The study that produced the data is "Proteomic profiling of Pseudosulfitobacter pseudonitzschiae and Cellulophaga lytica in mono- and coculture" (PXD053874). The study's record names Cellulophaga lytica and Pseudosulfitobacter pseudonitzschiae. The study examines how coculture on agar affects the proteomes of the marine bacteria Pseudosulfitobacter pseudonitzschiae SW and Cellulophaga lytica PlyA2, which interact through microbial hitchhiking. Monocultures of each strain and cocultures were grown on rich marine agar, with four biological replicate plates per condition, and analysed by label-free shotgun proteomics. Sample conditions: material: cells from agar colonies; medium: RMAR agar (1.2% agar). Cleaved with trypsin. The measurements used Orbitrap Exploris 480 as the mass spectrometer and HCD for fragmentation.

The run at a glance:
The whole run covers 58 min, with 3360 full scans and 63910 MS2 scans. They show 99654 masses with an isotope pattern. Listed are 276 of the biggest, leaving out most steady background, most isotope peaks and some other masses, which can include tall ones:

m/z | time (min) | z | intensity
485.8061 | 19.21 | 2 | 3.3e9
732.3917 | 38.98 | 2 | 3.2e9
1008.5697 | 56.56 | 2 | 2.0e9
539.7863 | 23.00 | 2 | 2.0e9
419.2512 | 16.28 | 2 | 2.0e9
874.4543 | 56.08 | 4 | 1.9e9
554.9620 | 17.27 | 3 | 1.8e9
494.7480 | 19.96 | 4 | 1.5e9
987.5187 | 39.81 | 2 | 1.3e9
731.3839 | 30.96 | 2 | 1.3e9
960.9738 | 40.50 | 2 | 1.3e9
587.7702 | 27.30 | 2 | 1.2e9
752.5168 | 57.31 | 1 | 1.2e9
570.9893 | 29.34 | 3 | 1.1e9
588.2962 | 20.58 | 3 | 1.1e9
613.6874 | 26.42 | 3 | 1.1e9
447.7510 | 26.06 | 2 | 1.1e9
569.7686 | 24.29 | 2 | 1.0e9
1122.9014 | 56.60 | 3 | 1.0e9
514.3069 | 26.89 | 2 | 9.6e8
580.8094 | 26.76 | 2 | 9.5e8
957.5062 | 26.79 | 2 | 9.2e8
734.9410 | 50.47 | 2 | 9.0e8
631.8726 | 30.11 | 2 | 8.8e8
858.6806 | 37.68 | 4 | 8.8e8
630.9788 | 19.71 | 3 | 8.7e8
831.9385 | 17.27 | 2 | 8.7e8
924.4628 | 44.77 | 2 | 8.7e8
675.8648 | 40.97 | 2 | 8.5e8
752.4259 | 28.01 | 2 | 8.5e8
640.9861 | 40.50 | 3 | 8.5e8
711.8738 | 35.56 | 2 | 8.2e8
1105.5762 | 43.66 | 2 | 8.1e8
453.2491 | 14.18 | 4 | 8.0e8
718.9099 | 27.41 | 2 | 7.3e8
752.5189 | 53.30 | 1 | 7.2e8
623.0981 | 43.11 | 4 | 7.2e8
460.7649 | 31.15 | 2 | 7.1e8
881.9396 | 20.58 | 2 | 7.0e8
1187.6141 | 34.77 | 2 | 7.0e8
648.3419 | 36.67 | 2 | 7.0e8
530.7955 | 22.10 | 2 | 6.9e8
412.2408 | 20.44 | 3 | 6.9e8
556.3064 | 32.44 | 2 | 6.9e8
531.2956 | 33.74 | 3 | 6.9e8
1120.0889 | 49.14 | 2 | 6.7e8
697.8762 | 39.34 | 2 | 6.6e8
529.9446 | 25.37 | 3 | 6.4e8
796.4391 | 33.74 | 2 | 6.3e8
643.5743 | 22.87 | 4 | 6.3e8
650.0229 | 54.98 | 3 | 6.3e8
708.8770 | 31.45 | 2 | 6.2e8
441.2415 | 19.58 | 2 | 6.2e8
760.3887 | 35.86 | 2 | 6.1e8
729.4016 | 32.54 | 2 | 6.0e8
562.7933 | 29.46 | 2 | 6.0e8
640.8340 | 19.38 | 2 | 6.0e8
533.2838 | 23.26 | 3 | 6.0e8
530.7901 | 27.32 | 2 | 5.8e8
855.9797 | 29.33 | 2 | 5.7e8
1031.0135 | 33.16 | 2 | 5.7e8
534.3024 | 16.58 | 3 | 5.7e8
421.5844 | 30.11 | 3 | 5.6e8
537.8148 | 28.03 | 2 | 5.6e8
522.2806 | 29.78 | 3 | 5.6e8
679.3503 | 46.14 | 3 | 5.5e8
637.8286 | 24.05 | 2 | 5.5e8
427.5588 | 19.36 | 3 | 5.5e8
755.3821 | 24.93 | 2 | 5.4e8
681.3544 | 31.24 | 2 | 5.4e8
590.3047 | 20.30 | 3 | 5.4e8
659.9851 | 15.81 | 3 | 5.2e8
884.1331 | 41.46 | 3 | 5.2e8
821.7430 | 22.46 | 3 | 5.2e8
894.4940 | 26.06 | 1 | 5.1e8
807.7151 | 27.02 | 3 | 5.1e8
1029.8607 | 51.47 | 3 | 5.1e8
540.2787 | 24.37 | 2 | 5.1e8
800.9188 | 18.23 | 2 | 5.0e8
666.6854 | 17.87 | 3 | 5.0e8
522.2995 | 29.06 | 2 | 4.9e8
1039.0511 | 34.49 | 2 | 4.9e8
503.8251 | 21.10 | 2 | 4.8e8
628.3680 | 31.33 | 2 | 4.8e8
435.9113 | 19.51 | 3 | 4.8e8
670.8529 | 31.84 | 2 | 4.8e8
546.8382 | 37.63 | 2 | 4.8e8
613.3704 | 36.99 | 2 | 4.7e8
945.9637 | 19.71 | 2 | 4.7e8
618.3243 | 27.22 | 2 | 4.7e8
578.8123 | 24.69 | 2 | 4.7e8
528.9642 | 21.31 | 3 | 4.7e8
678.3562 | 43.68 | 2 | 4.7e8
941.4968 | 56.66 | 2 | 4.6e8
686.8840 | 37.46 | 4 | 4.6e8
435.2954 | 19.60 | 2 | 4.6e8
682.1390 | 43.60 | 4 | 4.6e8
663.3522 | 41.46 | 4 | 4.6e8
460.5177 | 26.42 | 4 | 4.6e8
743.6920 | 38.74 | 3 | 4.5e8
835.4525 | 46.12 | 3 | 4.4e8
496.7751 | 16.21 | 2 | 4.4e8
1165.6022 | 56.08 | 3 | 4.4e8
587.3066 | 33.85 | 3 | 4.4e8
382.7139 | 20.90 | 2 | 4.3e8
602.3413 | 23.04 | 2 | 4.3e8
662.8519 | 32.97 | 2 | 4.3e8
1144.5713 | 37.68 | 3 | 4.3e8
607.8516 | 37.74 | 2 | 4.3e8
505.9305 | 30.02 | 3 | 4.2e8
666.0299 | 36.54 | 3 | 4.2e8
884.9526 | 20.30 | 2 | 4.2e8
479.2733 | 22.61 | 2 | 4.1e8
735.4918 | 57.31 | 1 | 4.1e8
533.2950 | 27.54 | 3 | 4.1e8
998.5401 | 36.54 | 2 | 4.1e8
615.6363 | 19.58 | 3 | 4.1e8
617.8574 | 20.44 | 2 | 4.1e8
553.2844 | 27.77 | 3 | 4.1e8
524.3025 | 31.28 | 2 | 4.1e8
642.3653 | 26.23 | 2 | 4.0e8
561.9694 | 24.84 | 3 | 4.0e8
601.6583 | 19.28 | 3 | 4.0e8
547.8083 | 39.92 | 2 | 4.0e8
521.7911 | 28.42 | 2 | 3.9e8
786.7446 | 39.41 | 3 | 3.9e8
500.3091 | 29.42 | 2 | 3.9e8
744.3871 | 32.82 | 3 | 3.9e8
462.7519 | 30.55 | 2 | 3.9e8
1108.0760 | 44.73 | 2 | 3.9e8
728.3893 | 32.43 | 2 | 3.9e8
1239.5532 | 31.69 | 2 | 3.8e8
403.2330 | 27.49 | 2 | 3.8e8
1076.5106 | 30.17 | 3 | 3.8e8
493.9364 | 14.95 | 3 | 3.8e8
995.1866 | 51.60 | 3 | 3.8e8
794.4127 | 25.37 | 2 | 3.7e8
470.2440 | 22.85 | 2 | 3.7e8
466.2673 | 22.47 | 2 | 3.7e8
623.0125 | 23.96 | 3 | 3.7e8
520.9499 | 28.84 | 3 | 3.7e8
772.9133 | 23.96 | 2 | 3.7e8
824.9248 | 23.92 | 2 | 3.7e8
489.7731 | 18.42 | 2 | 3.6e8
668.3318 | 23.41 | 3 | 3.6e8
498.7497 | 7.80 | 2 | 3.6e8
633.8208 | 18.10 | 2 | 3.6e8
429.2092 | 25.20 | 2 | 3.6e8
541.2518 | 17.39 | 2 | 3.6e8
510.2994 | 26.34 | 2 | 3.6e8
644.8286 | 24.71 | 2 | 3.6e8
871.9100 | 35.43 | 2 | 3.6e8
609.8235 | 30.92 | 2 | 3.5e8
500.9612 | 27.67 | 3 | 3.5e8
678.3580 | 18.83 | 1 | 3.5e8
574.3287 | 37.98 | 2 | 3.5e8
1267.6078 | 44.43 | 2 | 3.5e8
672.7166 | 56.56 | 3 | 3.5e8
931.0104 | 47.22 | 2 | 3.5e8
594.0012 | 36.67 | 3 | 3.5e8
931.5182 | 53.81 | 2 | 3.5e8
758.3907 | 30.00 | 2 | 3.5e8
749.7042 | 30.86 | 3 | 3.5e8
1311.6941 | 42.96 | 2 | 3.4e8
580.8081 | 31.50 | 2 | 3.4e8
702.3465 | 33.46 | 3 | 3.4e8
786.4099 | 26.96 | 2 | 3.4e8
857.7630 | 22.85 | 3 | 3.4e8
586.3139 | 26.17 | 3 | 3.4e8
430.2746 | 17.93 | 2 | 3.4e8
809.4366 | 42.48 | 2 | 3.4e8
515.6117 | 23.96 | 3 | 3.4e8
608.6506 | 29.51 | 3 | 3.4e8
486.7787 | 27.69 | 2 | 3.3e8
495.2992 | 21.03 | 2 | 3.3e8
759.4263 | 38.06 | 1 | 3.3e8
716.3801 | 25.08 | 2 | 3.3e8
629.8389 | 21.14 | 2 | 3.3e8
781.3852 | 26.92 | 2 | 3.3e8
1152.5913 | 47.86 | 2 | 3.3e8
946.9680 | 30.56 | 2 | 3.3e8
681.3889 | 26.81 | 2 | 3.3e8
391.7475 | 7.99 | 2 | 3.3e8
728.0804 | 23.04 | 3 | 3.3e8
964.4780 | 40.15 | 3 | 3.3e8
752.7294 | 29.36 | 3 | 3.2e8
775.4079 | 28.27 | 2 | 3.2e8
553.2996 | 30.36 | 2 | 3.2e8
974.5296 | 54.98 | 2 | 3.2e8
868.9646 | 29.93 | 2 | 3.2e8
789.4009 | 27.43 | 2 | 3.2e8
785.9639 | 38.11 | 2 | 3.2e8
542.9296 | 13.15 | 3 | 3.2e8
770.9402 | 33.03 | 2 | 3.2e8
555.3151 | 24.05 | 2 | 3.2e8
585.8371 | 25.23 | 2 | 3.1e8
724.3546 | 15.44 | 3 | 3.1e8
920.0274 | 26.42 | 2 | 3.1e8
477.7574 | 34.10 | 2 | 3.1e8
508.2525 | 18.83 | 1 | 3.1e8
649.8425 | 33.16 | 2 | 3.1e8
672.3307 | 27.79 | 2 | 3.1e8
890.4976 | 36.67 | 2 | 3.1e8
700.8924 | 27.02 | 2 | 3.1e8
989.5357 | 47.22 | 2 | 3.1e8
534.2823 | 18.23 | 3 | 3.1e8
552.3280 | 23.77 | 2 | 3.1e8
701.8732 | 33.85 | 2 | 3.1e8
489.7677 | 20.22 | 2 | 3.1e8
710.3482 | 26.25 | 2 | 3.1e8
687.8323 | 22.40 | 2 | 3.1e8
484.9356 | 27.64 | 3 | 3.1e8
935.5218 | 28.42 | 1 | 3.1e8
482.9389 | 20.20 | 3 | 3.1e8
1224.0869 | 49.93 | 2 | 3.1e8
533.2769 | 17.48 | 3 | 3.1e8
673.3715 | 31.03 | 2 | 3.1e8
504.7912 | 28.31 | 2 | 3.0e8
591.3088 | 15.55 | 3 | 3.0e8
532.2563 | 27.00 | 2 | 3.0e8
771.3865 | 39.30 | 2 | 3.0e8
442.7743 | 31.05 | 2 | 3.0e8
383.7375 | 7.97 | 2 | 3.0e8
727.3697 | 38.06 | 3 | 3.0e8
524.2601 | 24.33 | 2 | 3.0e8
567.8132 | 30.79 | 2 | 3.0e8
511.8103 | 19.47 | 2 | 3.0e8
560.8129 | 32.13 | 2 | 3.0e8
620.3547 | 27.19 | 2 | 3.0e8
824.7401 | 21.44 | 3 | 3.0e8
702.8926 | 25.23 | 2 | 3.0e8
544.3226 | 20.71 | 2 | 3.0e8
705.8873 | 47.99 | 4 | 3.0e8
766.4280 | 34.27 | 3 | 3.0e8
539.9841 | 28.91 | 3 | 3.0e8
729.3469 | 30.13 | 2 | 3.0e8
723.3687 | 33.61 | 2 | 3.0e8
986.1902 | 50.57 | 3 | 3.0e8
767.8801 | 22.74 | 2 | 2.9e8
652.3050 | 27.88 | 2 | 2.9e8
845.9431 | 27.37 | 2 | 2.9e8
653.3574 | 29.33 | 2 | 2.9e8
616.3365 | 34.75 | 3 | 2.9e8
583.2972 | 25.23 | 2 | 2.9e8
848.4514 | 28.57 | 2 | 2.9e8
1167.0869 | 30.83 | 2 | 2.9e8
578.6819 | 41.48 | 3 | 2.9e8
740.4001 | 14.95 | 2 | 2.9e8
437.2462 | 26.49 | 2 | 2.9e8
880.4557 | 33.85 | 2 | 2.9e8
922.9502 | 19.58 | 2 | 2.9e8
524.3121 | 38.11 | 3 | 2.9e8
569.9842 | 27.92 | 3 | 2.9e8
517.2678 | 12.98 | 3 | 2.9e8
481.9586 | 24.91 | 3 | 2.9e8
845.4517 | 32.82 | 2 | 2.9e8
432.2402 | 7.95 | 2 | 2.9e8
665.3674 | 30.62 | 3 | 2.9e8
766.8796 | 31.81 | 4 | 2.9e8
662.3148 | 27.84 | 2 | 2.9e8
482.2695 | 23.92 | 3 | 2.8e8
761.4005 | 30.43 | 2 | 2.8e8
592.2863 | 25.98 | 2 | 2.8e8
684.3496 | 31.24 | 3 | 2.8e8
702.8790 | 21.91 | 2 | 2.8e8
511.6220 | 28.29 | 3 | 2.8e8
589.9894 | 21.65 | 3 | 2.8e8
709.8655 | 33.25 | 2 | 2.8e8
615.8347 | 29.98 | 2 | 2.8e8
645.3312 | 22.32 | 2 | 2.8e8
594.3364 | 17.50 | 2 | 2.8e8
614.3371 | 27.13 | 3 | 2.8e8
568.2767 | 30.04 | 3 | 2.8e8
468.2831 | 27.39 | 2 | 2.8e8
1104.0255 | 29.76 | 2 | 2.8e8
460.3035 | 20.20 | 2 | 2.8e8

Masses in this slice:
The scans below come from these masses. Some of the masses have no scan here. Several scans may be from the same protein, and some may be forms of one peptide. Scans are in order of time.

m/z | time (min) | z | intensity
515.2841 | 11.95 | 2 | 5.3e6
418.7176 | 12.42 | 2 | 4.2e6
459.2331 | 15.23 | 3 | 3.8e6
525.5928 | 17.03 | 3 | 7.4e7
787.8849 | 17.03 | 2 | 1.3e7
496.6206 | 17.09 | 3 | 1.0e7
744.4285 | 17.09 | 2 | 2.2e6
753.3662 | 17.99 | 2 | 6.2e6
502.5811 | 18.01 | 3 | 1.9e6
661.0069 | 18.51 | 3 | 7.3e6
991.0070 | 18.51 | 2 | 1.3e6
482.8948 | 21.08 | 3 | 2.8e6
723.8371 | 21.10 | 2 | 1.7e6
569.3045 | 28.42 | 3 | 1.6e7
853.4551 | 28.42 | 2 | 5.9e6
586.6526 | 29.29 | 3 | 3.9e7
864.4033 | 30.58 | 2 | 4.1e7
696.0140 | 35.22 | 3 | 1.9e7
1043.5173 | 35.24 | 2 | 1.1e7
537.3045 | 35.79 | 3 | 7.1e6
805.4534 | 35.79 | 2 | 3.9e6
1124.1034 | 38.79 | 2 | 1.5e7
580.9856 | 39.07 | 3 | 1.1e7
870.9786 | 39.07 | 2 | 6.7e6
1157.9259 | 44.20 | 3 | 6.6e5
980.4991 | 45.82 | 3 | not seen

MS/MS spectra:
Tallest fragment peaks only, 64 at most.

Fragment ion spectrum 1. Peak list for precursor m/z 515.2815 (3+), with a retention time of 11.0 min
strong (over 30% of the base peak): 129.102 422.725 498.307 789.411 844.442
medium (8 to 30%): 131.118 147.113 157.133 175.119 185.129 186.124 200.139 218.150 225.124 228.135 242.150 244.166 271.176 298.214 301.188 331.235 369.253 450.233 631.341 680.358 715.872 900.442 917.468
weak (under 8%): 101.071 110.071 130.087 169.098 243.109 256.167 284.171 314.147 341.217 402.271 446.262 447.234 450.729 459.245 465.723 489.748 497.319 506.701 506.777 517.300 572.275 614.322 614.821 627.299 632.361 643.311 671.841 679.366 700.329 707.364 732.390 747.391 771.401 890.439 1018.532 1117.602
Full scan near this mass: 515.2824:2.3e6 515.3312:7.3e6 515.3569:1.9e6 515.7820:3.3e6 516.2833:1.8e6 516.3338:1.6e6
Candidate peptides:
* IANQVKDNTIYHK | 99%
Protein: Tryptophan 23-dioxygenase (Celly_1079, F0REV3)
Annotated peaks: 101.07 imm. Q; 110.07 imm. H; 129.10 y1-18; 130.09 y1-17; 147.11 y1; 157.13 a2; 185.13 b2; 271.18 a3; 284.17 y2; 447.23 y3; 614.32 y10-18^2; 614.82 y10-17^2; 671.84 y11-17^2; 680.36 y11^2; 707.36 y12-17^2; 715.87 y12^2; 890.44 y7; 1018.53 y8; 1117.60 y9
Likely interfering peptide: LQGTNADIAK/2 at m/z 515.78, with 218.15 y2; 242.15 b2; 331.24 y3; 446.26 y4; 517.30 y5; 631.34 y6; 700.33 b7; 732.39 y7; 789.41 y8; 917.47 y9

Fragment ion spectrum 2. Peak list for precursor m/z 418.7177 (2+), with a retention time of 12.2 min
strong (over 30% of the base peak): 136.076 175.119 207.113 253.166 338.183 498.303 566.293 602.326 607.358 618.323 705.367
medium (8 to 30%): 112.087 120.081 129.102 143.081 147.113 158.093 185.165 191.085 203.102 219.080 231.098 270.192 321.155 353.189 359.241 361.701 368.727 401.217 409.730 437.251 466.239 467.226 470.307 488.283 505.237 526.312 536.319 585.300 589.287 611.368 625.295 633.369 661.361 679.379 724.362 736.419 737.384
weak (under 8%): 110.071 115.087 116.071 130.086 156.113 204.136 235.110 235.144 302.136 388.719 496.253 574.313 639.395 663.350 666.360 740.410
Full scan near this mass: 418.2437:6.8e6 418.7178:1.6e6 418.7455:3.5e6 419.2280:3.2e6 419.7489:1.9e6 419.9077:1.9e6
Candidate peptides:
* AYNEAIR | 95%
Protein: Secreted protein (Celly_2131, F0REX7)
Annotated peaks: 112.09 imm. R-17; 136.08 imm. Y; 158.09 y1-17; 175.12 y1; 207.11 a2; 235.11 b2; 270.19 y2-18; 321.16 a3; 359.24 y3; 488.28 y4; 585.30 y5-17; 602.33 y5

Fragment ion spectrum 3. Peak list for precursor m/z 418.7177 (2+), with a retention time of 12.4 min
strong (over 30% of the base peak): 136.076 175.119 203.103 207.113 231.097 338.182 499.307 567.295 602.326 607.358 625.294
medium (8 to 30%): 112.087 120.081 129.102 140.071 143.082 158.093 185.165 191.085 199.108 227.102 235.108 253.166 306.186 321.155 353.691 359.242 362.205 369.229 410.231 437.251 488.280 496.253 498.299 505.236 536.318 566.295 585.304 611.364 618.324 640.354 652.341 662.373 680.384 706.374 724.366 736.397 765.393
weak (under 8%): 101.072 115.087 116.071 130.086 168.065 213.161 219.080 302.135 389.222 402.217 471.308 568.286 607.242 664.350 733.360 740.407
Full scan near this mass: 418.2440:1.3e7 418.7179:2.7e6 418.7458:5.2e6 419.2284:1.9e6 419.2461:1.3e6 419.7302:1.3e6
Same precursor as scan 2 and at about the same time. The peaks in common include scan 2's b2, y1, y3, y4 and y5.
Candidate peptides:
* AYNEAIR | 98%
Protein: Secreted protein (Celly_2131, F0REX7)
Annotated peaks: 112.09 imm. R-17; 136.08 imm. Y; 158.09 y1-17; 175.12 y1; 207.11 a2; 235.11 b2; 321.16 a3; 359.24 y3; 488.28 y4; 585.30 y5-17; 602.33 y5; 765.39 y6

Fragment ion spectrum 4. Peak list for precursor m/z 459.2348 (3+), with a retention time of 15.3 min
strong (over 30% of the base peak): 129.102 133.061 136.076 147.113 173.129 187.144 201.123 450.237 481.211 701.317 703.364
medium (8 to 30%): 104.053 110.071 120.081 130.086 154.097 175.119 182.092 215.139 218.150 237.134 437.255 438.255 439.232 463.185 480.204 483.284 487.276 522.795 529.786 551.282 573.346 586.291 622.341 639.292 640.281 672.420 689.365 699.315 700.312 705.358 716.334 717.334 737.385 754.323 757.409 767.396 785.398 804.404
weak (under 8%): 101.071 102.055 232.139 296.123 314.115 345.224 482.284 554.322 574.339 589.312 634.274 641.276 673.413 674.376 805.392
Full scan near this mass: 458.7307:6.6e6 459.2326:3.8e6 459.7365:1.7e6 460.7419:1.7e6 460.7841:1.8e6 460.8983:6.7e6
Candidate peptides: no reliable match

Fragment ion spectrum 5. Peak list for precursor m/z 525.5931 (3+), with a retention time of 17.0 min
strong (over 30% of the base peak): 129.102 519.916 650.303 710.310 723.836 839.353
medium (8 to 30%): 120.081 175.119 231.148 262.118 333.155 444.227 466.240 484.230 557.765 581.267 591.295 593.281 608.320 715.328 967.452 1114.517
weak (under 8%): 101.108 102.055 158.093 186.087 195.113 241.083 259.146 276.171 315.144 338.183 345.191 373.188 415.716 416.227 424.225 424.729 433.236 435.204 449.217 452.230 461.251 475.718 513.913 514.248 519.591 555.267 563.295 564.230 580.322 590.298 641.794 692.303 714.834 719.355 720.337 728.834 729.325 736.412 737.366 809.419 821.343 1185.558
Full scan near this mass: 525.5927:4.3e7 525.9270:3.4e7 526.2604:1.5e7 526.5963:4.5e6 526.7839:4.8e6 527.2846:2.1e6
Candidate peptides:
* KFNAFKEEDQYR | 99%
Protein: Secreted protein (Celly_2131, F0REX7)
Annotated peaks: 101.11 a1; 102.06 imm. E; 120.08 imm. F; 158.09 y1-17; 175.12 y1; 186.09 internal NA; 259.15 b2-17; 262.12 internal FN; 276.17 b2; 333.16 internal FNA; 338.18 y2; 373.19 b3-17; 424.23 b7-18^2; 433.24 b7^2; 444.23 b4-17; 449.22 y3-17; 461.25 b4; 466.24 y3; 475.72 y7-17^2; 484.23 y7^2; 519.59 precursor-18^3; 519.92 precursor-17^3; 555.27 b9^2; 557.77 y8^2; 580.32 a5; 581.27 y4; 591.30 b5-17; 593.28 y9^2; 608.32 b5; 641.79 y10-17^2; 650.30 y10^2; 692.30 y5-18; 710.31 y5; 714.83 y11-18^2; 715.33 y11-17^2; 723.84 y11^2; 736.41 b6; 821.34 y6-18; 839.35 y6; 967.45 y7; 1114.52 y8; 1185.56 y9

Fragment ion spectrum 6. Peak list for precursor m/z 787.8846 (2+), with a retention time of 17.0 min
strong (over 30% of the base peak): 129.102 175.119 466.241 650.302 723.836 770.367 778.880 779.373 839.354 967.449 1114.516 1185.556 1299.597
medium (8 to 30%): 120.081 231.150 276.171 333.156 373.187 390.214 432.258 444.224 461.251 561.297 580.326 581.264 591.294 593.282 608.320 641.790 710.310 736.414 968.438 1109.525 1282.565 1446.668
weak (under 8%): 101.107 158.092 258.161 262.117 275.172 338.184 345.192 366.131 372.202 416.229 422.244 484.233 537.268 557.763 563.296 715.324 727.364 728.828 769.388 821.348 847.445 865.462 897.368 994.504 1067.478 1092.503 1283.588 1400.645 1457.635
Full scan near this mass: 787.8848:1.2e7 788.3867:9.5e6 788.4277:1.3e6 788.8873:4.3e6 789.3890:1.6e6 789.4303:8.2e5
Same neutral mass as scan 5, at another charge and at about the same time. Shared peaks include that scan's y7, y7^2, y8, y8^2, y9, y9^2, y10^2 and y11^2.
Candidate peptides:
* KFNAFKEEDQYR | 99%
Protein: Secreted protein (Celly_2131, F0REX7)
Annotated peaks: 101.11 a1; 120.08 imm. F; 158.09 y1-17; 175.12 y1; 258.16 b2-18; 262.12 internal FN; 276.17 b2; 333.16 internal FNA; 338.18 y2; 372.20 b3-18; 373.19 b3-17; 390.21 b3; 444.22 b4-17; 461.25 b4; 466.24 y3; 484.23 y7^2; 557.76 y8^2; 580.33 a5; 581.26 y4; 591.29 b5-17; 593.28 y9^2; 608.32 b5; 641.79 y10-17^2; 650.30 y10^2; 710.31 y5; 715.32 y11-17^2; 723.84 y11^2; 736.41 b6; 778.88 precursor-18^2; 779.37 precursor-17^2; 821.35 y6-18; 839.35 y6; 847.45 b7-18; 865.46 b7; 967.45 y7; 994.50 b8; 1092.50 b9-17; 1109.53 b9; 1114.52 y8; 1185.56 y9; 1282.57 y10-17; 1299.60 y10; 1400.65 b11; 1446.67 y11

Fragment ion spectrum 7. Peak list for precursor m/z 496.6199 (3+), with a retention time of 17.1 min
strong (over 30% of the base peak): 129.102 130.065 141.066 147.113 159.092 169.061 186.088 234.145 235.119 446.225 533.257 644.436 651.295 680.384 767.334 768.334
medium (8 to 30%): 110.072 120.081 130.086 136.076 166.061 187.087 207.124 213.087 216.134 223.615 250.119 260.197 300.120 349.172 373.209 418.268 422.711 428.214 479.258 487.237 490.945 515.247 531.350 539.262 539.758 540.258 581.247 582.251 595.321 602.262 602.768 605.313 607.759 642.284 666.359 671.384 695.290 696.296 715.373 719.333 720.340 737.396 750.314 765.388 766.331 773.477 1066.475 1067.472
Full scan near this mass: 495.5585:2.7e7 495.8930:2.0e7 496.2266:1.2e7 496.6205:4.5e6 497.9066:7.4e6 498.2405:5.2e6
Candidate peptides:
* KSQENKELISALK | 99%
Protein: Tryptophan 23-dioxygenase (Celly_1079, F0REV3)
Annotated peaks: 129.10 y1-18; 130.09 y1-17; 147.11 y1; 216.13 b2; 260.20 y2; 418.27 y4; 422.71 b7^2; 479.26 b8^2; 490.95 precursor-17^3; 531.35 y5; 644.44 y6; 680.38 y12^2; 715.37 b6; 773.48 y7
Likely interfering peptide: ANPHSMGAWSPDSK/3 at m/z 495.56, with 186.09 b2; 234.15 y2; 349.17 y3; 446.23 y4; 533.26 y5; 695.29 b7; 719.33 y6; 766.33 b8

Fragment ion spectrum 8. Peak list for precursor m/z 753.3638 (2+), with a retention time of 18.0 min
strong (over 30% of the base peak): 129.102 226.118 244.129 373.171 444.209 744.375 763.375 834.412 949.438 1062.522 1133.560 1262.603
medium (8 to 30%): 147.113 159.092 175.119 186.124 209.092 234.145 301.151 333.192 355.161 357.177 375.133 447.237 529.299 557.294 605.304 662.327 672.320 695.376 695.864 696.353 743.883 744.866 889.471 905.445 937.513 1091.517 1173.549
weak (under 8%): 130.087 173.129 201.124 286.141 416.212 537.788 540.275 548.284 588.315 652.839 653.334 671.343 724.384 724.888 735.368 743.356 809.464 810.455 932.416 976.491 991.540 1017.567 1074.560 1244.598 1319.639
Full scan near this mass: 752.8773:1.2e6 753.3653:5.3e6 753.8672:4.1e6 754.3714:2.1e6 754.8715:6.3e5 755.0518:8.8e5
Candidate peptides:
* DKEAIDATGGTNWK | 99%
Protein: Tryptophan 23-dioxygenase (Celly_1079, F0REV3)
Annotated peaks: 129.10 y1-18; 130.09 y1-17; 147.11 y1; 159.09 imm. W; 226.12 b2-18; 244.13 b2; 333.19 y2; 355.16 b3-18; 373.17 b3; 416.21 a4; 444.21 b4; 447.24 y3; 529.30 a5; 548.28 y4; 557.29 b5; 605.30 y5; 662.33 y6; 672.32 b6; 743.36 b7; 763.38 y7; 834.41 y8; 932.42 y9-17; 949.44 y9; 1062.52 y10; 1133.56 y11; 1173.55 b12; 1244.60 y12-18; 1262.60 y12

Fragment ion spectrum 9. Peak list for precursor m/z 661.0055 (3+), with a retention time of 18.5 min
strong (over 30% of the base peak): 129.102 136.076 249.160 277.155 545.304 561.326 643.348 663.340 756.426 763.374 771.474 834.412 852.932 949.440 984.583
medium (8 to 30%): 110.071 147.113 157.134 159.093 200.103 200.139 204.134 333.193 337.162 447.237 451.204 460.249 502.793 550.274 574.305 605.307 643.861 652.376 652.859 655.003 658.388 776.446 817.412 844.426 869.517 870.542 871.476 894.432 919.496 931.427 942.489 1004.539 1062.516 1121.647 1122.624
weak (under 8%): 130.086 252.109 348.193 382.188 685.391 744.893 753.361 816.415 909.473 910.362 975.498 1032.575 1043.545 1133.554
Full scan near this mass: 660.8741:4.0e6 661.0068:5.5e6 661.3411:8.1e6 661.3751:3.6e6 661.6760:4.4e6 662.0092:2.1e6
Compared with scan 8, the neutral mass is about 475.28 Da heavier. Recurring here: that scan's y2, y3, y5, y7, y8, y9, y10 and y11. Moved by the same mass: scan 8's b4 to 919.50 (b8 here), b5 to 1032.58 (b9 here).
Candidate peptides:
* YLAKDKEAIDATGGTNWK | 99%
Protein: Tryptophan 23-dioxygenase (Celly_1079, F0REV3)
Annotated peaks: 129.10 y1-18; 130.09 y1-17; 136.08 imm. Y; 147.11 y1; 159.09 imm. W; 200.14 internal AK; 249.16 a2; 277.16 b2; 333.19 y2; 348.19 b3; 382.19 y7^2; 447.24 y3; 460.25 b8^2; 574.31 b10^2; 605.31 y5; 655.00 precursor-18^3; 753.36 y14^2; 763.37 y7; 817.41 y15^2; 834.41 y8; 844.43 y16-17^2; 852.93 y16^2; 909.47 y17^2; 919.50 b8; 931.43 y9-18; 949.44 y9; 1032.58 b9; 1062.52 y10; 1133.55 y11
Likely interfering peptide: AQHNVLIGGNIGK/2 at m/z 660.88, with 200.10 b2; 204.13 y2; 337.16 b3; 451.20 b4; 545.30 y6; 550.27 b5; 658.39 y7; 771.47 y8; 776.45 b7; 870.54 y9; 984.58 y10; 1121.65 y11

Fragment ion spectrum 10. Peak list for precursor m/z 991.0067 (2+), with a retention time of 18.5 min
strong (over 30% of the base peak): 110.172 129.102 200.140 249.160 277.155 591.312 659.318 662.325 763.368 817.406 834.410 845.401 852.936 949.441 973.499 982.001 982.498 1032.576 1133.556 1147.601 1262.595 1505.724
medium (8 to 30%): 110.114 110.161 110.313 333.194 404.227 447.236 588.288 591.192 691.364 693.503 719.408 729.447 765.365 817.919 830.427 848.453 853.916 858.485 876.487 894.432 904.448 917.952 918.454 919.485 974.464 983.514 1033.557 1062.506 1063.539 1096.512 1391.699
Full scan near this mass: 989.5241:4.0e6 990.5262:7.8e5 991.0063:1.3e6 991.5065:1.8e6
Same neutral mass as scan 9, in a different charge state and at about the same time. Shared peaks include that scan's y3, y7, y8, y9, y10, y11, y15^2 and y16^2.
Candidate peptides:
* YLAKDKEAIDATGGTNWK | 99%
Protein: Tryptophan 23-dioxygenase (Celly_1079, F0REV3)
Annotated peaks: 129.10 y1-18; 200.14 internal AK; 249.16 a2; 277.16 b2; 333.19 y2; 447.24 y3; 588.29 y5-17; 591.31 b5; 662.33 y6; 719.41 b6; 763.37 y7; 817.41 y15^2; 830.43 b7-18; 834.41 y8; 848.45 b7; 852.94 y16^2; 917.95 b17^2; 918.45 b17^2+i; 919.49 b8; 949.44 y9; 982.00 precursor-18^2; 982.50 precursor-17^2; 1032.58 b9; 1062.51 y10; 1133.56 y11; 1147.60 b10; 1262.60 y12; 1505.72 y14

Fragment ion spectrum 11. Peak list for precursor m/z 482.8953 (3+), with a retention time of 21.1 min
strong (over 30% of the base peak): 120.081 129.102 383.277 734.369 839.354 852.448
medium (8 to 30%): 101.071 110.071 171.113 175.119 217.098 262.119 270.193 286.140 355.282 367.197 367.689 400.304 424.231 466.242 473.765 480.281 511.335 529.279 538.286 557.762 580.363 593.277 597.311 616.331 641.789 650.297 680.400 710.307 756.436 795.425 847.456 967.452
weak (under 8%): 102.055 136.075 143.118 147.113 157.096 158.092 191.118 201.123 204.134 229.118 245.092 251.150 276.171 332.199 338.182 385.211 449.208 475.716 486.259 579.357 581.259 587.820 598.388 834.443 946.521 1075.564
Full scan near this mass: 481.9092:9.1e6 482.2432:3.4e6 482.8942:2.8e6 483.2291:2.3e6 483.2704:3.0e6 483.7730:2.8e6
Against scan 6, this peptide measures about 128.09 Da lighter. Recurring here: scan 6's y2, y3, y5, y6, y7, y8^2, y9^2 and y10^2. Moved by the same mass: that scan's b3 to 262.12 (b2 here).
Candidate peptides:
* FNAFKEEDQYR | 99%
Protein: Secreted protein (Celly_2131, F0REX7)
Annotated peaks: 101.07 imm. Q; 102.06 imm. E; 120.08 imm. F; 136.08 imm. Y; 158.09 y1-17; 175.12 y1; 245.09 b2-17; 262.12 b2; 338.18 y2; 449.21 y3-17; 466.24 y3; 475.72 y7-17^2; 557.76 y8^2; 593.28 y9^2; 641.79 y10-17^2; 650.30 y10^2; 710.31 y5; 839.35 y6; 967.45 y7
Likely interfering peptide: RIIQSTGVEVIHLGHDR/4 at m/z 483.27, with 270.19 b2; 383.28 b3; 511.34 b4; 597.31 y5; 734.37 y6; 756.44 b7; 847.46 y7; 946.52 y8; 1075.56 y9

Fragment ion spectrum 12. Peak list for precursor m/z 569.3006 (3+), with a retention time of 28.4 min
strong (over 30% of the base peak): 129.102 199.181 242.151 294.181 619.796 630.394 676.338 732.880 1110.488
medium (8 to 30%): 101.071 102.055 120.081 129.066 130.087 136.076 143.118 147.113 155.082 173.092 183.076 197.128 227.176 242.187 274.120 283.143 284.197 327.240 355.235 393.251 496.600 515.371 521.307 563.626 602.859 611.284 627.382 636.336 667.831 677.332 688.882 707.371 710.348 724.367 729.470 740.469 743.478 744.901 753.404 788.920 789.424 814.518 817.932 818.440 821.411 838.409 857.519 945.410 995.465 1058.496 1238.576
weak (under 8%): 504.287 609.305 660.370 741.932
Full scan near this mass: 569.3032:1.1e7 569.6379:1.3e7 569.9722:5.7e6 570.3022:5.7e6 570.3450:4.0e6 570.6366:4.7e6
Candidate peptides:
* AGLLLKDC[+71.0371]NADQVFK | 90%
Protein: Secreted protein (Celly_2131, F0REX7)
Annotated peaks: 101.07 a2; 120.08 imm. F; 129.07 b2; 129.10 y1-18; 130.09 y1-17; 147.11 y1; 197.13 y3^2; 199.18 internal LL-28; 227.18 internal LL; 242.15 b3; 242.19 internal LK; 284.20 internal GLL; 294.18 y2; 327.24 a4; 355.24 b4; 393.25 y3; 504.29 y4-17; 521.31 y4; 563.63 precursor-17^3; 611.28 y10-17^2; 619.80 y10^2; 636.34 y5; 667.83 y11-17^2; 676.34 y11^2; 707.37 y6; 724.37 y12-17^2; 732.88 y12^2; 789.42 y13^2; 817.93 y14^2; 818.44 y14^2+i; 821.41 y7; 995.47 y8; 1110.49 y9; 1238.58 y10

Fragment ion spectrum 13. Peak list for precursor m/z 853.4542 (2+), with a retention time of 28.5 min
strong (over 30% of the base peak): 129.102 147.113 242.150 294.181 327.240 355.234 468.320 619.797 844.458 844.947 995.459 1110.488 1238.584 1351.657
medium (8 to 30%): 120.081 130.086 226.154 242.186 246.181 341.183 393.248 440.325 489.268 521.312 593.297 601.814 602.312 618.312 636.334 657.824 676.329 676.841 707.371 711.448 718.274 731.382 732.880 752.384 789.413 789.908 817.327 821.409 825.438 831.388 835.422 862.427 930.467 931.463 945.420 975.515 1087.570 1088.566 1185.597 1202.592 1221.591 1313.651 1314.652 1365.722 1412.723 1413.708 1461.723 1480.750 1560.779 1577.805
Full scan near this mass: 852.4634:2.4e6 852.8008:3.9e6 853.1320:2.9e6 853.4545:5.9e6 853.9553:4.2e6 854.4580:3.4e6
The same neutral mass as scan 12, at another charge and at about the same time. Shared peaks include scan 12's y7, y8, y9, y10, y10^2, y11^2, y12^2 and y13^2.
Candidate peptides:
* AGLLLKDC[+71.0371]NADQVFK | 90%
Protein: Secreted protein (Celly_2131, F0REX7)
Annotated peaks: 120.08 imm. F; 129.10 y1-18; 130.09 y1-17; 147.11 y1; 242.15 b3; 242.19 internal LK; 294.18 y2; 327.24 a4; 355.23 b4; 393.25 y3; 440.33 a5; 468.32 b5; 521.31 y4; 593.30 b11^2; 619.80 y10^2; 636.33 y5; 676.33 y11^2; 707.37 y6; 711.45 b7; 732.88 y12^2; 789.41 y13^2; 789.91 y13^2+i; 821.41 y7; 844.46 precursor-18^2; 844.95 precursor-17^2; 995.46 y8; 1110.49 y9; 1185.60 b11; 1238.58 y10; 1313.65 b12; 1314.65 b12+i; 1351.66 y11; 1412.72 b13

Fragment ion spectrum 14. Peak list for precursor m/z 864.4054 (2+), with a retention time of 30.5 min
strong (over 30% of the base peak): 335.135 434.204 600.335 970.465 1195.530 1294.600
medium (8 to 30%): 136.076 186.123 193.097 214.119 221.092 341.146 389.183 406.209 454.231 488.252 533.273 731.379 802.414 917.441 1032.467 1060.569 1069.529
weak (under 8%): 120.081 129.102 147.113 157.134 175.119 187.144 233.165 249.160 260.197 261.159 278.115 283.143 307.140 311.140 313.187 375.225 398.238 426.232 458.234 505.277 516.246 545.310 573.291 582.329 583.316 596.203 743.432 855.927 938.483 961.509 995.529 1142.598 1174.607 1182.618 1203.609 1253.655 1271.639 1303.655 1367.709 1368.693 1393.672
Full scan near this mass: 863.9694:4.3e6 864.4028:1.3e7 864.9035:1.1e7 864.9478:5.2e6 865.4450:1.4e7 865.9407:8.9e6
Candidate peptides:
* GYNVVYDDAMPQDLK | 99%
Protein: Secreted protein (Celly_2131, F0REX7)
Annotated peaks: 129.10 y1-18; 136.08 imm. Y; 147.11 y1; 186.12 internal NV-28; 193.10 a2; 214.12 internal NV; 221.09 b2; 260.20 y2; 278.12 internal YN; 307.14 a3; 313.19 internal NVV; 335.14 b3; 341.15 internal PQD; 375.23 y3; 406.21 a4; 434.20 b4; 454.23 internal PQDL; 505.28 a5; 516.25 b5-17; 533.27 b5; 582.33 y5-18; 600.34 y5; 731.38 y6; 802.41 y7; 917.44 y8; 1032.47 y9; 1195.53 y10; 1294.60 y11; 1393.67 y12
Likely interfering peptide: FLVNAIVPYHFHNR/2 at m/z 863.97, with 175.12 y1; 261.16 b2; 545.31 b5; 573.29 y4; 970.47 y7; 1069.53 y8; 1182.62 y9; 1253.66 y10

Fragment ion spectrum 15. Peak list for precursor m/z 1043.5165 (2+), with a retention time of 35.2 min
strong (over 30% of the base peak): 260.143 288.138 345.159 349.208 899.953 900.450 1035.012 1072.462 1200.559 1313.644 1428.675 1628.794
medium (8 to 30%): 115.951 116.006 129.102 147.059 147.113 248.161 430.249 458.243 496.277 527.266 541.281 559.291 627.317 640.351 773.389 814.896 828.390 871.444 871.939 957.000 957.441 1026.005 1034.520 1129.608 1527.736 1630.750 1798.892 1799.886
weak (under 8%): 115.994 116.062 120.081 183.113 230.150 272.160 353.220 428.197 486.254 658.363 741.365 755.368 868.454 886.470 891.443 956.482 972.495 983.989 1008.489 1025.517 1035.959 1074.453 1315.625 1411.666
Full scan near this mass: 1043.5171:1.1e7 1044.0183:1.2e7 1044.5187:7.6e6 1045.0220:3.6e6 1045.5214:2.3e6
Candidate peptides:
* C[+71.0371]LGLTVDLKDESNMFTTK | 90%
Protein: Secreted protein (Celly_2131, F0REX7)
Annotated peaks: 120.08 imm. F; 129.10 y1-18; 147.06 a1; 147.11 y1; 230.15 y2-18; 248.16 y2; 260.14 a2; 272.16 internal GLT; 288.14 b2; 345.16 b3; 349.21 y3; 430.25 a4; 458.24 b4; 486.25 internal LKDE; 496.28 y4; 541.28 b5-18; 559.29 b5; 627.32 y5; 640.35 b6-18; 658.36 b6; 741.37 y6; 755.37 b7-18; 773.39 b7; 814.90 y14^2; 828.39 y7; 868.45 b8-18; 871.44 y15^2; 871.94 y15^2+i; 886.47 b8; 891.44 y16-17^2; 899.95 y16^2; 900.45 y16^2+i; 956.48 y17^2; 957.44 y8; 1034.52 precursor-18^2; 1035.01 precursor-17^2; 1072.46 y9; 1200.56 y10; 1313.64 y11; 1428.68 y12; 1527.74 y13; 1628.79 y14; 1798.89 y16; 1799.89 y16+i

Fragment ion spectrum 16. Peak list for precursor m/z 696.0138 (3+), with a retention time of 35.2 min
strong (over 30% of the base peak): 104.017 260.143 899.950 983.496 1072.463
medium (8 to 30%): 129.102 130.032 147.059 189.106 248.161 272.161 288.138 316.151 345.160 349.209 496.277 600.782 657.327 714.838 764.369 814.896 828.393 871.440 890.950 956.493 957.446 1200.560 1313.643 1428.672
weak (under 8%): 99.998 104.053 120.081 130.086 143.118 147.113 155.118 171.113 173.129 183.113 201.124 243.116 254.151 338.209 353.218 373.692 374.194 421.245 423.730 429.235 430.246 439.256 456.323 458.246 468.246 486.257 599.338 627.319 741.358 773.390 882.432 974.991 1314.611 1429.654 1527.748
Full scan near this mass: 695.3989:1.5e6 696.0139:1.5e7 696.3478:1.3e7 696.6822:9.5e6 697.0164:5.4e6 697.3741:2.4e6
The same neutral mass as scan 15, in a different charge state and at about the same time. Shared peaks include that scan's y10, y11, y12, y13, y14^2, y15^2, y16^2 and y17^2.
Candidate peptides:
* C[+71.0371]LGLTVDLKDESNMFTTK | 90%
Protein: Secreted protein (Celly_2131, F0REX7)
Annotated peaks: 104.05 imm. M; 120.08 imm. F; 129.10 y1-18; 130.09 y1-17; 143.12 internal LG-28; 147.06 a1; 147.11 y1; 171.11 internal LG; 173.13 internal TV-28; 183.11 internal TV-18; 201.12 internal TV; 248.16 y2; 254.15 internal GLT-18; 260.14 a2; 272.16 internal GLT; 288.14 b2; 316.15 internal TVD; 345.16 b3; 349.21 y3; 429.24 internal LTVD; 430.25 a4; 458.25 b4; 486.26 internal LKDE; 496.28 y4; 600.78 y10^2; 627.32 y5; 657.33 y11^2; 714.84 y12^2; 741.36 y6; 764.37 y13^2; 773.39 b7; 814.90 y14^2; 828.39 y7; 871.44 y15^2; 890.95 y16-18^2; 899.95 y16^2; 956.49 y17^2; 1072.46 y9; 1200.56 y10; 1313.64 y11; 1428.67 y12; 1527.75 y13

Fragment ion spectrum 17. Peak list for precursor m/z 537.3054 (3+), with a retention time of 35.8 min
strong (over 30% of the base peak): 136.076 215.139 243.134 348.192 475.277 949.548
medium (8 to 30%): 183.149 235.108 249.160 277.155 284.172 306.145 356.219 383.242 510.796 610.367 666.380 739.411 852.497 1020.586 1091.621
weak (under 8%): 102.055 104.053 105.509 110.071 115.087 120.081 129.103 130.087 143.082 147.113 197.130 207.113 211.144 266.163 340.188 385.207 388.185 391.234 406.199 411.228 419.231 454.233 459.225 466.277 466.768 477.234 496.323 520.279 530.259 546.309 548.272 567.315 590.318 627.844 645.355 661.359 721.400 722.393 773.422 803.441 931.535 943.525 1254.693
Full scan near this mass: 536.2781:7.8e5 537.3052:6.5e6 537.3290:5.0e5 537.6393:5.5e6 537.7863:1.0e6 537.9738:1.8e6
Candidate peptides:
* IELYAAPLENLVHK | 99%
Protein: Tryptophan 23-dioxygenase (Celly_1079, F0REV3)
Annotated peaks: 102.06 imm. E; 110.07 imm. H; 115.09 internal AA-28; 129.10 y1-18; 130.09 y1-17; 136.08 imm. Y; 143.08 internal AA; 147.11 y1; 183.15 internal PL-28; 207.11 internal YA-28; 211.14 internal PL; 215.14 a2; 235.11 internal YA; 243.13 b2; 249.16 internal LY-28; 266.16 y2-18; 277.16 internal LY; 284.17 y2; 306.15 internal YAA; 340.19 internal PLE; 348.19 internal LYA; 356.22 b3; 383.24 y3; 388.19 internal ELY-18; 406.20 internal ELY; 419.23 internal LYAA; 454.23 internal PLEN; 466.28 y8-18^2; 466.77 y8-17^2; 475.28 y8^2; 477.23 internal ELYA; 496.32 y4; 510.80 y9^2; 546.31 y10^2; 567.32 internal PLENL; 590.32 b5; 610.37 y5; 627.84 y11^2; 661.36 b6; 666.38 internal PLENLV; 721.40 y6-18; 739.41 y6; 852.50 y7; 931.54 y8-18; 949.55 y8; 1020.59 y9; 1091.62 y10; 1254.69 y11

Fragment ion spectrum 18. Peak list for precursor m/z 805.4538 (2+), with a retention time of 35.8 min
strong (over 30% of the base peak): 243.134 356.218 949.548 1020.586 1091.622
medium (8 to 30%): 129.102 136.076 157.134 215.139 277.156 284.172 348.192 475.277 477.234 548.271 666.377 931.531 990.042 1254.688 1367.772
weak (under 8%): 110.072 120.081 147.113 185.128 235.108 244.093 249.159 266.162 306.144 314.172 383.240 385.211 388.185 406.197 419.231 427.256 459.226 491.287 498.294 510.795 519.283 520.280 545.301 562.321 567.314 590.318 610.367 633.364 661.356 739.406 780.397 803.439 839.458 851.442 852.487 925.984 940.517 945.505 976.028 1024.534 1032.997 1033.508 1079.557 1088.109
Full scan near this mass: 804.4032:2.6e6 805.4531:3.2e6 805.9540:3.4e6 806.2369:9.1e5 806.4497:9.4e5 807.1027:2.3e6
Same neutral mass as scan 17, in a different charge state and at about the same time. The peaks in common include that scan's y6, y7, y8, y8^2, y9, y9^2, y10 and y11.
Candidate peptides:
* IELYAAPLENLVHK | 99%
Protein: Tryptophan 23-dioxygenase (Celly_1079, F0REV3)
Annotated peaks: 110.07 imm. H; 129.10 y1-18; 136.08 imm. Y; 147.11 y1; 215.14 a2; 235.11 internal YA; 243.13 b2; 244.09 internal EN; 249.16 internal LY-28; 266.16 y2-18; 277.16 internal LY; 284.17 y2; 306.14 internal YAA; 348.19 internal LYA; 356.22 b3; 383.24 y3; 388.19 internal ELY-18; 406.20 internal ELY; 419.23 internal LYAA; 475.28 y8^2; 477.23 internal ELYA; 491.29 a4; 510.80 y9^2; 519.28 b4; 562.32 a5; 567.31 internal PLENL; 590.32 b5; 610.37 y5; 633.36 a6; 661.36 b6; 739.41 y6; 852.49 y7; 931.53 y8-18; 949.55 y8; 1020.59 y9; 1091.62 y10; 1254.69 y11; 1367.77 y12

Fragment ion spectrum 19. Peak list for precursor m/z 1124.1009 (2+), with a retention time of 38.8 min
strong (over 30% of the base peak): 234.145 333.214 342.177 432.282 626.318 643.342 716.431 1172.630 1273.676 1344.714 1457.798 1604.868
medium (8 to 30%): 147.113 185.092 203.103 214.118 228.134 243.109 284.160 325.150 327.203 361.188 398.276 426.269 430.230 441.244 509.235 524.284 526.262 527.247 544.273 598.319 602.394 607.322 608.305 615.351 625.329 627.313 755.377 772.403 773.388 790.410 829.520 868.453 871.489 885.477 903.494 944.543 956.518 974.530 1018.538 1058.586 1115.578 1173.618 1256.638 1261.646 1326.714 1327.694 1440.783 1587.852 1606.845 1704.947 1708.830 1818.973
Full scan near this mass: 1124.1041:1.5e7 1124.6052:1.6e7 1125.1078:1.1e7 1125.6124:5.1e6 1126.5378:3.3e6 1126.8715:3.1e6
Candidate peptides:
* TTVQNVFLATNNDINGIVVSK | 99%
Protein: Secreted protein (Celly_2131, F0REX7)
Annotated peaks: 147.11 y1; 185.09 b2-18; 203.10 b2; 214.12 internal NV; 228.13 internal VQ; 234.15 y2; 243.11 internal QN; 284.16 b3-18; 333.21 y3; 342.18 internal VQN; 361.19 internal NVF; 430.23 b4; 432.28 y4; 441.24 internal VQNV; 526.26 b5-18; 527.25 b5-17; 544.27 b5; 602.39 y6; 615.35 a6; 625.33 b6-18; 626.32 b6-17; 643.34 b6; 716.43 y7; 772.40 b7-18; 773.39 b7-17; 790.41 b7; 829.52 y8; 885.48 b8-18; 903.49 b8; 944.54 y9; 956.52 b9-18; 974.53 b9; 1058.59 y10; 1172.63 y11; 1273.68 y12; 1326.71 y13-18; 1327.69 y13-17; 1344.71 y13; 1440.78 y14-17; 1457.80 y14; 1587.85 y15-17; 1604.87 y15

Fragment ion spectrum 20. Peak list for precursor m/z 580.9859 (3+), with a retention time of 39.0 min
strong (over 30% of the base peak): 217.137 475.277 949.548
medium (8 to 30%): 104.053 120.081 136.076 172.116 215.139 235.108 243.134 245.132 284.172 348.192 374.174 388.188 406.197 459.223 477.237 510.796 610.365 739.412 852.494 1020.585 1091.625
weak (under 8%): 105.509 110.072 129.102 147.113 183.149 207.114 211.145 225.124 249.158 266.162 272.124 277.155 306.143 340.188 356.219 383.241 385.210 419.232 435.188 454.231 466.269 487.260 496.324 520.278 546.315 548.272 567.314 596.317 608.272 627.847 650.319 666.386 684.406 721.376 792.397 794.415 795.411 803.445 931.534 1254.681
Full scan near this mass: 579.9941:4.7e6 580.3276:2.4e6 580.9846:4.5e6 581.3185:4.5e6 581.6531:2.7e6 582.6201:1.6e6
Against scan 17, this peptide measures about 131.04 Da heavier. Recurring here: scan 17's y8, y8^2, y9, y9^2, y10, y10^2, y11 and y11^2. Moved by the same mass: scan 17's b2 to 374.17 (b3 here), b3 to 487.26 (b4 here), b6 to 792.40 (b7 here).
Candidate peptides:
* MIELYAAPLENLVHK | 99%
Protein: Tryptophan 23-dioxygenase (Celly_1079, F0REV3)
Annotated peaks: 104.05 imm. M; 110.07 imm. H; 129.10 y1-18; 136.08 imm. Y; 147.11 y1; 183.15 internal PL-28; 207.11 internal YA-28; 211.15 internal PL; 215.14 internal IE-28; 217.14 a2; 225.12 internal IE-18; 235.11 internal YA; 243.13 internal IE; 245.13 b2; 249.16 internal LY-28; 266.16 y2-18; 277.16 internal LY; 284.17 y2; 306.14 internal YAA; 340.19 internal PLE; 348.19 internal LYA; 356.22 internal IEL; 374.17 b3; 383.24 y3; 388.19 internal ELY-18; 406.20 internal ELY; 419.23 internal LYAA; 454.23 internal PLEN; 466.27 y8-18^2; 475.28 y8^2; 477.24 internal ELYA; 487.26 b4; 496.32 y4; 510.80 y9^2; 546.32 y10^2; 567.31 internal PLENL; 610.37 y5; 627.85 y11^2; 650.32 b5; 666.39 internal PLENLV; 739.41 y6; 792.40 b7; 852.49 y7; 931.53 y8-18; 949.55 y8; 1020.59 y9; 1091.63 y10; 1254.68 y11

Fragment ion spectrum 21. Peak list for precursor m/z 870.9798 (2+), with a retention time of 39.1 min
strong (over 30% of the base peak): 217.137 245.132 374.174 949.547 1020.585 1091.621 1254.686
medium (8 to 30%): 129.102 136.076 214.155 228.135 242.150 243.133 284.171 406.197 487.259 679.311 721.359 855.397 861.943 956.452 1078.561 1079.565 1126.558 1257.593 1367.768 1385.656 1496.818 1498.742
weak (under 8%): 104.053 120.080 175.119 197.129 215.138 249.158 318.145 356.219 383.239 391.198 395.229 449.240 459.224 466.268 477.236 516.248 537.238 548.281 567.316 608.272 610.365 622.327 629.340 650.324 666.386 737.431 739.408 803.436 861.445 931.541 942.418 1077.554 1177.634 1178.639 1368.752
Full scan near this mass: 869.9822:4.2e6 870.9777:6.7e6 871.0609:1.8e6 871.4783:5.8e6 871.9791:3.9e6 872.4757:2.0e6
Same neutral mass as scan 20, in a different charge state and at about the same time. The peaks in common include scan 20's y2, y3, y5, y6, y8, y9, y10 and y11.
Candidate peptides:
* MIELYAAPLENLVHK | 90%
Protein: Tryptophan 23-dioxygenase (Celly_1079, F0REV3)
Annotated peaks: 104.05 imm. M; 129.10 y1-18; 136.08 imm. Y; 215.14 internal IE-28; 217.14 a2; 228.14 internal NL; 243.13 internal IE; 245.13 b2; 284.17 y2; 356.22 internal IEL; 374.17 b3; 383.24 y3; 406.20 internal ELY; 466.27 y8-18^2; 477.24 internal ELYA; 487.26 b4; 567.32 internal PLENL; 610.37 y5; 622.33 a5; 650.32 b5; 666.39 internal PLENLV; 721.36 b6; 739.41 y6; 931.54 y8-18; 949.55 y8; 1020.59 y9; 1091.62 y10; 1254.69 y11; 1367.77 y12; 1496.82 y13

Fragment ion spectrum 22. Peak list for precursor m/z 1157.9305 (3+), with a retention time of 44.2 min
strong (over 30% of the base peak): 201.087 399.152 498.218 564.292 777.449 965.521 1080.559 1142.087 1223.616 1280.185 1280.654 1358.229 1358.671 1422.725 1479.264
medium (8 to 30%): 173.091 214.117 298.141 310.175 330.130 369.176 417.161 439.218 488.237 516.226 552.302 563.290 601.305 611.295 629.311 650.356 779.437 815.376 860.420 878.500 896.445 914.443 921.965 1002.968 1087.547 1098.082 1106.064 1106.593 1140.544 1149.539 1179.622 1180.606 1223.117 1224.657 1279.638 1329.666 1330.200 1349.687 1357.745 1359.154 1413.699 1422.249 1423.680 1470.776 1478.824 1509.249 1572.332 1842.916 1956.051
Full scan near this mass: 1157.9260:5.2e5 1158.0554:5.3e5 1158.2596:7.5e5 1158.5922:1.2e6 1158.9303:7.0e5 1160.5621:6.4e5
Candidate peptides:
* AEESVLEGVLYAQQISNGYQLVDSTPKIEYK | 99%
Protein: Secreted protein (Celly_2131, F0REX7)
Annotated peaks: 173.09 a2; 201.09 b2; 310.18 y2; 330.13 b3; 399.15 b4-18; 417.16 b4; 439.22 y3; 488.24 a5; 498.22 b5-18; 516.23 b5; 552.30 y4; 611.30 b6-18; 629.31 b6; 777.45 y6; 815.38 b8; 878.50 y7; 896.45 b9-18; 914.44 b9; 965.52 y8; 1080.56 y9; 1106.06 y19^2; 1179.62 y10; 1223.12 y21^2; 1223.62 y21^2+i; 1279.64 y22^2; 1413.70 y25-17^2

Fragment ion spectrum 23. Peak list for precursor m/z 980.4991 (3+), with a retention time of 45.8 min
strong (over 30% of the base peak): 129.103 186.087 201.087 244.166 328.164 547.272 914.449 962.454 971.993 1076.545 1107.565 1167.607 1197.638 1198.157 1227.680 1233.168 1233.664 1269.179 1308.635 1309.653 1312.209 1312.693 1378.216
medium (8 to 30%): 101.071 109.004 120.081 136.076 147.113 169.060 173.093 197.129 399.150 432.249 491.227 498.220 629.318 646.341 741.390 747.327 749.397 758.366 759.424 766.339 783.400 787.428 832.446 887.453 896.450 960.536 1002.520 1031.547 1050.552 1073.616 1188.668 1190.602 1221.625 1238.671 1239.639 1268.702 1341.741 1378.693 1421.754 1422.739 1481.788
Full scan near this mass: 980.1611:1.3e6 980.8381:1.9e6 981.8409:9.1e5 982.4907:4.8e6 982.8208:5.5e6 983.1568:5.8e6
Candidate peptides:
* AEESVLEGVLYAQQISNGYQLVDSTPK with an M+1 precursor | 98%
Protein: Secreted protein (Celly_2131, F0REX7)
Annotated peaks: 101.07 imm. Q; 129.10 y1-18; 136.08 imm. Y; 147.11 y1; 173.09 a2; 201.09 b2; 244.17 y2; 328.16 internal AQQ; 399.15 b4-18; 432.25 y4; 491.23 internal YAQQ; 498.22 b5-18; 547.27 y5; 629.32 b6; 646.34 y6; 758.37 b7; 759.42 y7; 896.45 b9-18; 914.45 b9; 1050.55 y9; 1107.57 y10; 1190.60 b11; 1221.63 y11; 1308.64 y12; 1421.75 y13

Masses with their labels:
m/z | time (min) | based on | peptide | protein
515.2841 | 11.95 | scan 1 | IANQVKDNTIYHK | Tryptophan 23-dioxygenase (F0REV3)
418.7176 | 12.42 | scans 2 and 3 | AYNEAIR | Secreted protein (F0REX7)
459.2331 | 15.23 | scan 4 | unknown | -
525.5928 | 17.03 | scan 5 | KFNAFKEEDQYR | Secreted protein (F0REX7)
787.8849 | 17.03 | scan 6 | KFNAFKEEDQYR | Secreted protein (F0REX7)
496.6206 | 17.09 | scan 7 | KSQENKELISALK | Tryptophan 23-dioxygenase (F0REV3)
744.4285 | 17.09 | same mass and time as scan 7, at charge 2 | KSQENKELISALK | Tryptophan 23-dioxygenase (F0REV3)
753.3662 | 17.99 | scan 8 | DKEAIDATGGTNWK | Tryptophan 23-dioxygenase (F0REV3)
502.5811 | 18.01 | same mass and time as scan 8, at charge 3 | DKEAIDATGGTNWK | Tryptophan 23-dioxygenase (F0REV3)
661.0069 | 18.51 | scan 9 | YLAKDKEAIDATGGTNWK | Tryptophan 23-dioxygenase (F0REV3)
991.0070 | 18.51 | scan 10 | YLAKDKEAIDATGGTNWK | Tryptophan 23-dioxygenase (F0REV3)
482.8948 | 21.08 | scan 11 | FNAFKEEDQYR | Secreted protein (F0REX7)
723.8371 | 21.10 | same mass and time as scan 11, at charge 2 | FNAFKEEDQYR | Secreted protein (F0REX7)
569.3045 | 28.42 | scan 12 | AGLLLKDC[+71.0371]NADQVFK | Secreted protein (F0REX7)
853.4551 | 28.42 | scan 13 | AGLLLKDC[+71.0371]NADQVFK | Secreted protein (F0REX7)
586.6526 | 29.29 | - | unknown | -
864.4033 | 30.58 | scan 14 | GYNVVYDDAMPQDLK | Secreted protein (F0REX7)
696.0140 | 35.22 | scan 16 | C[+71.0371]LGLTVDLKDESNMFTTK | Secreted protein (F0REX7)
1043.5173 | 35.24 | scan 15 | C[+71.0371]LGLTVDLKDESNMFTTK | Secreted protein (F0REX7)
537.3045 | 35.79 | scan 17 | IELYAAPLENLVHK | Tryptophan 23-dioxygenase (F0REV3)
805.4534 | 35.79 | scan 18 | IELYAAPLENLVHK | Tryptophan 23-dioxygenase (F0REV3)
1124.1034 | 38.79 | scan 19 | TTVQNVFLATNNDINGIVVSK | Secreted protein (F0REX7)
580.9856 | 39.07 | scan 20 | MIELYAAPLENLVHK | Tryptophan 23-dioxygenase (F0REV3)
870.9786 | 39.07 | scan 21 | MIELYAAPLENLVHK | Tryptophan 23-dioxygenase (F0REV3)
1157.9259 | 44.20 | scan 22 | AEESVLEGVLYAQQISNGYQLVDSTPKIEYK | Secreted protein (F0REX7)
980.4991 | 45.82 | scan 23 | AEESVLEGVLYAQQISNGYQLVDSTPK with an M+1 precursor | Secreted protein (F0REX7)

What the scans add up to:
- Scans 1, 7, 8, 9, 10, 17, 18, 20 and 21: 6 peptides of Tryptophan 23-dioxygenase (Celly_1079, F0REV3). These scans cover residues 147-161, 212-224, 231-243 and 264-281 of its 321 residues.
- Scans 2, 3, 5, 6, 11, 12, 13, 14, 15, 16, 19, 22 and 23: 9 peptides of Secreted protein (Celly_2131, F0REX7). These scans cover residues 22-33, 46-60, 64-96, 110-116, 173-203 and 207-227 of its 250 residues.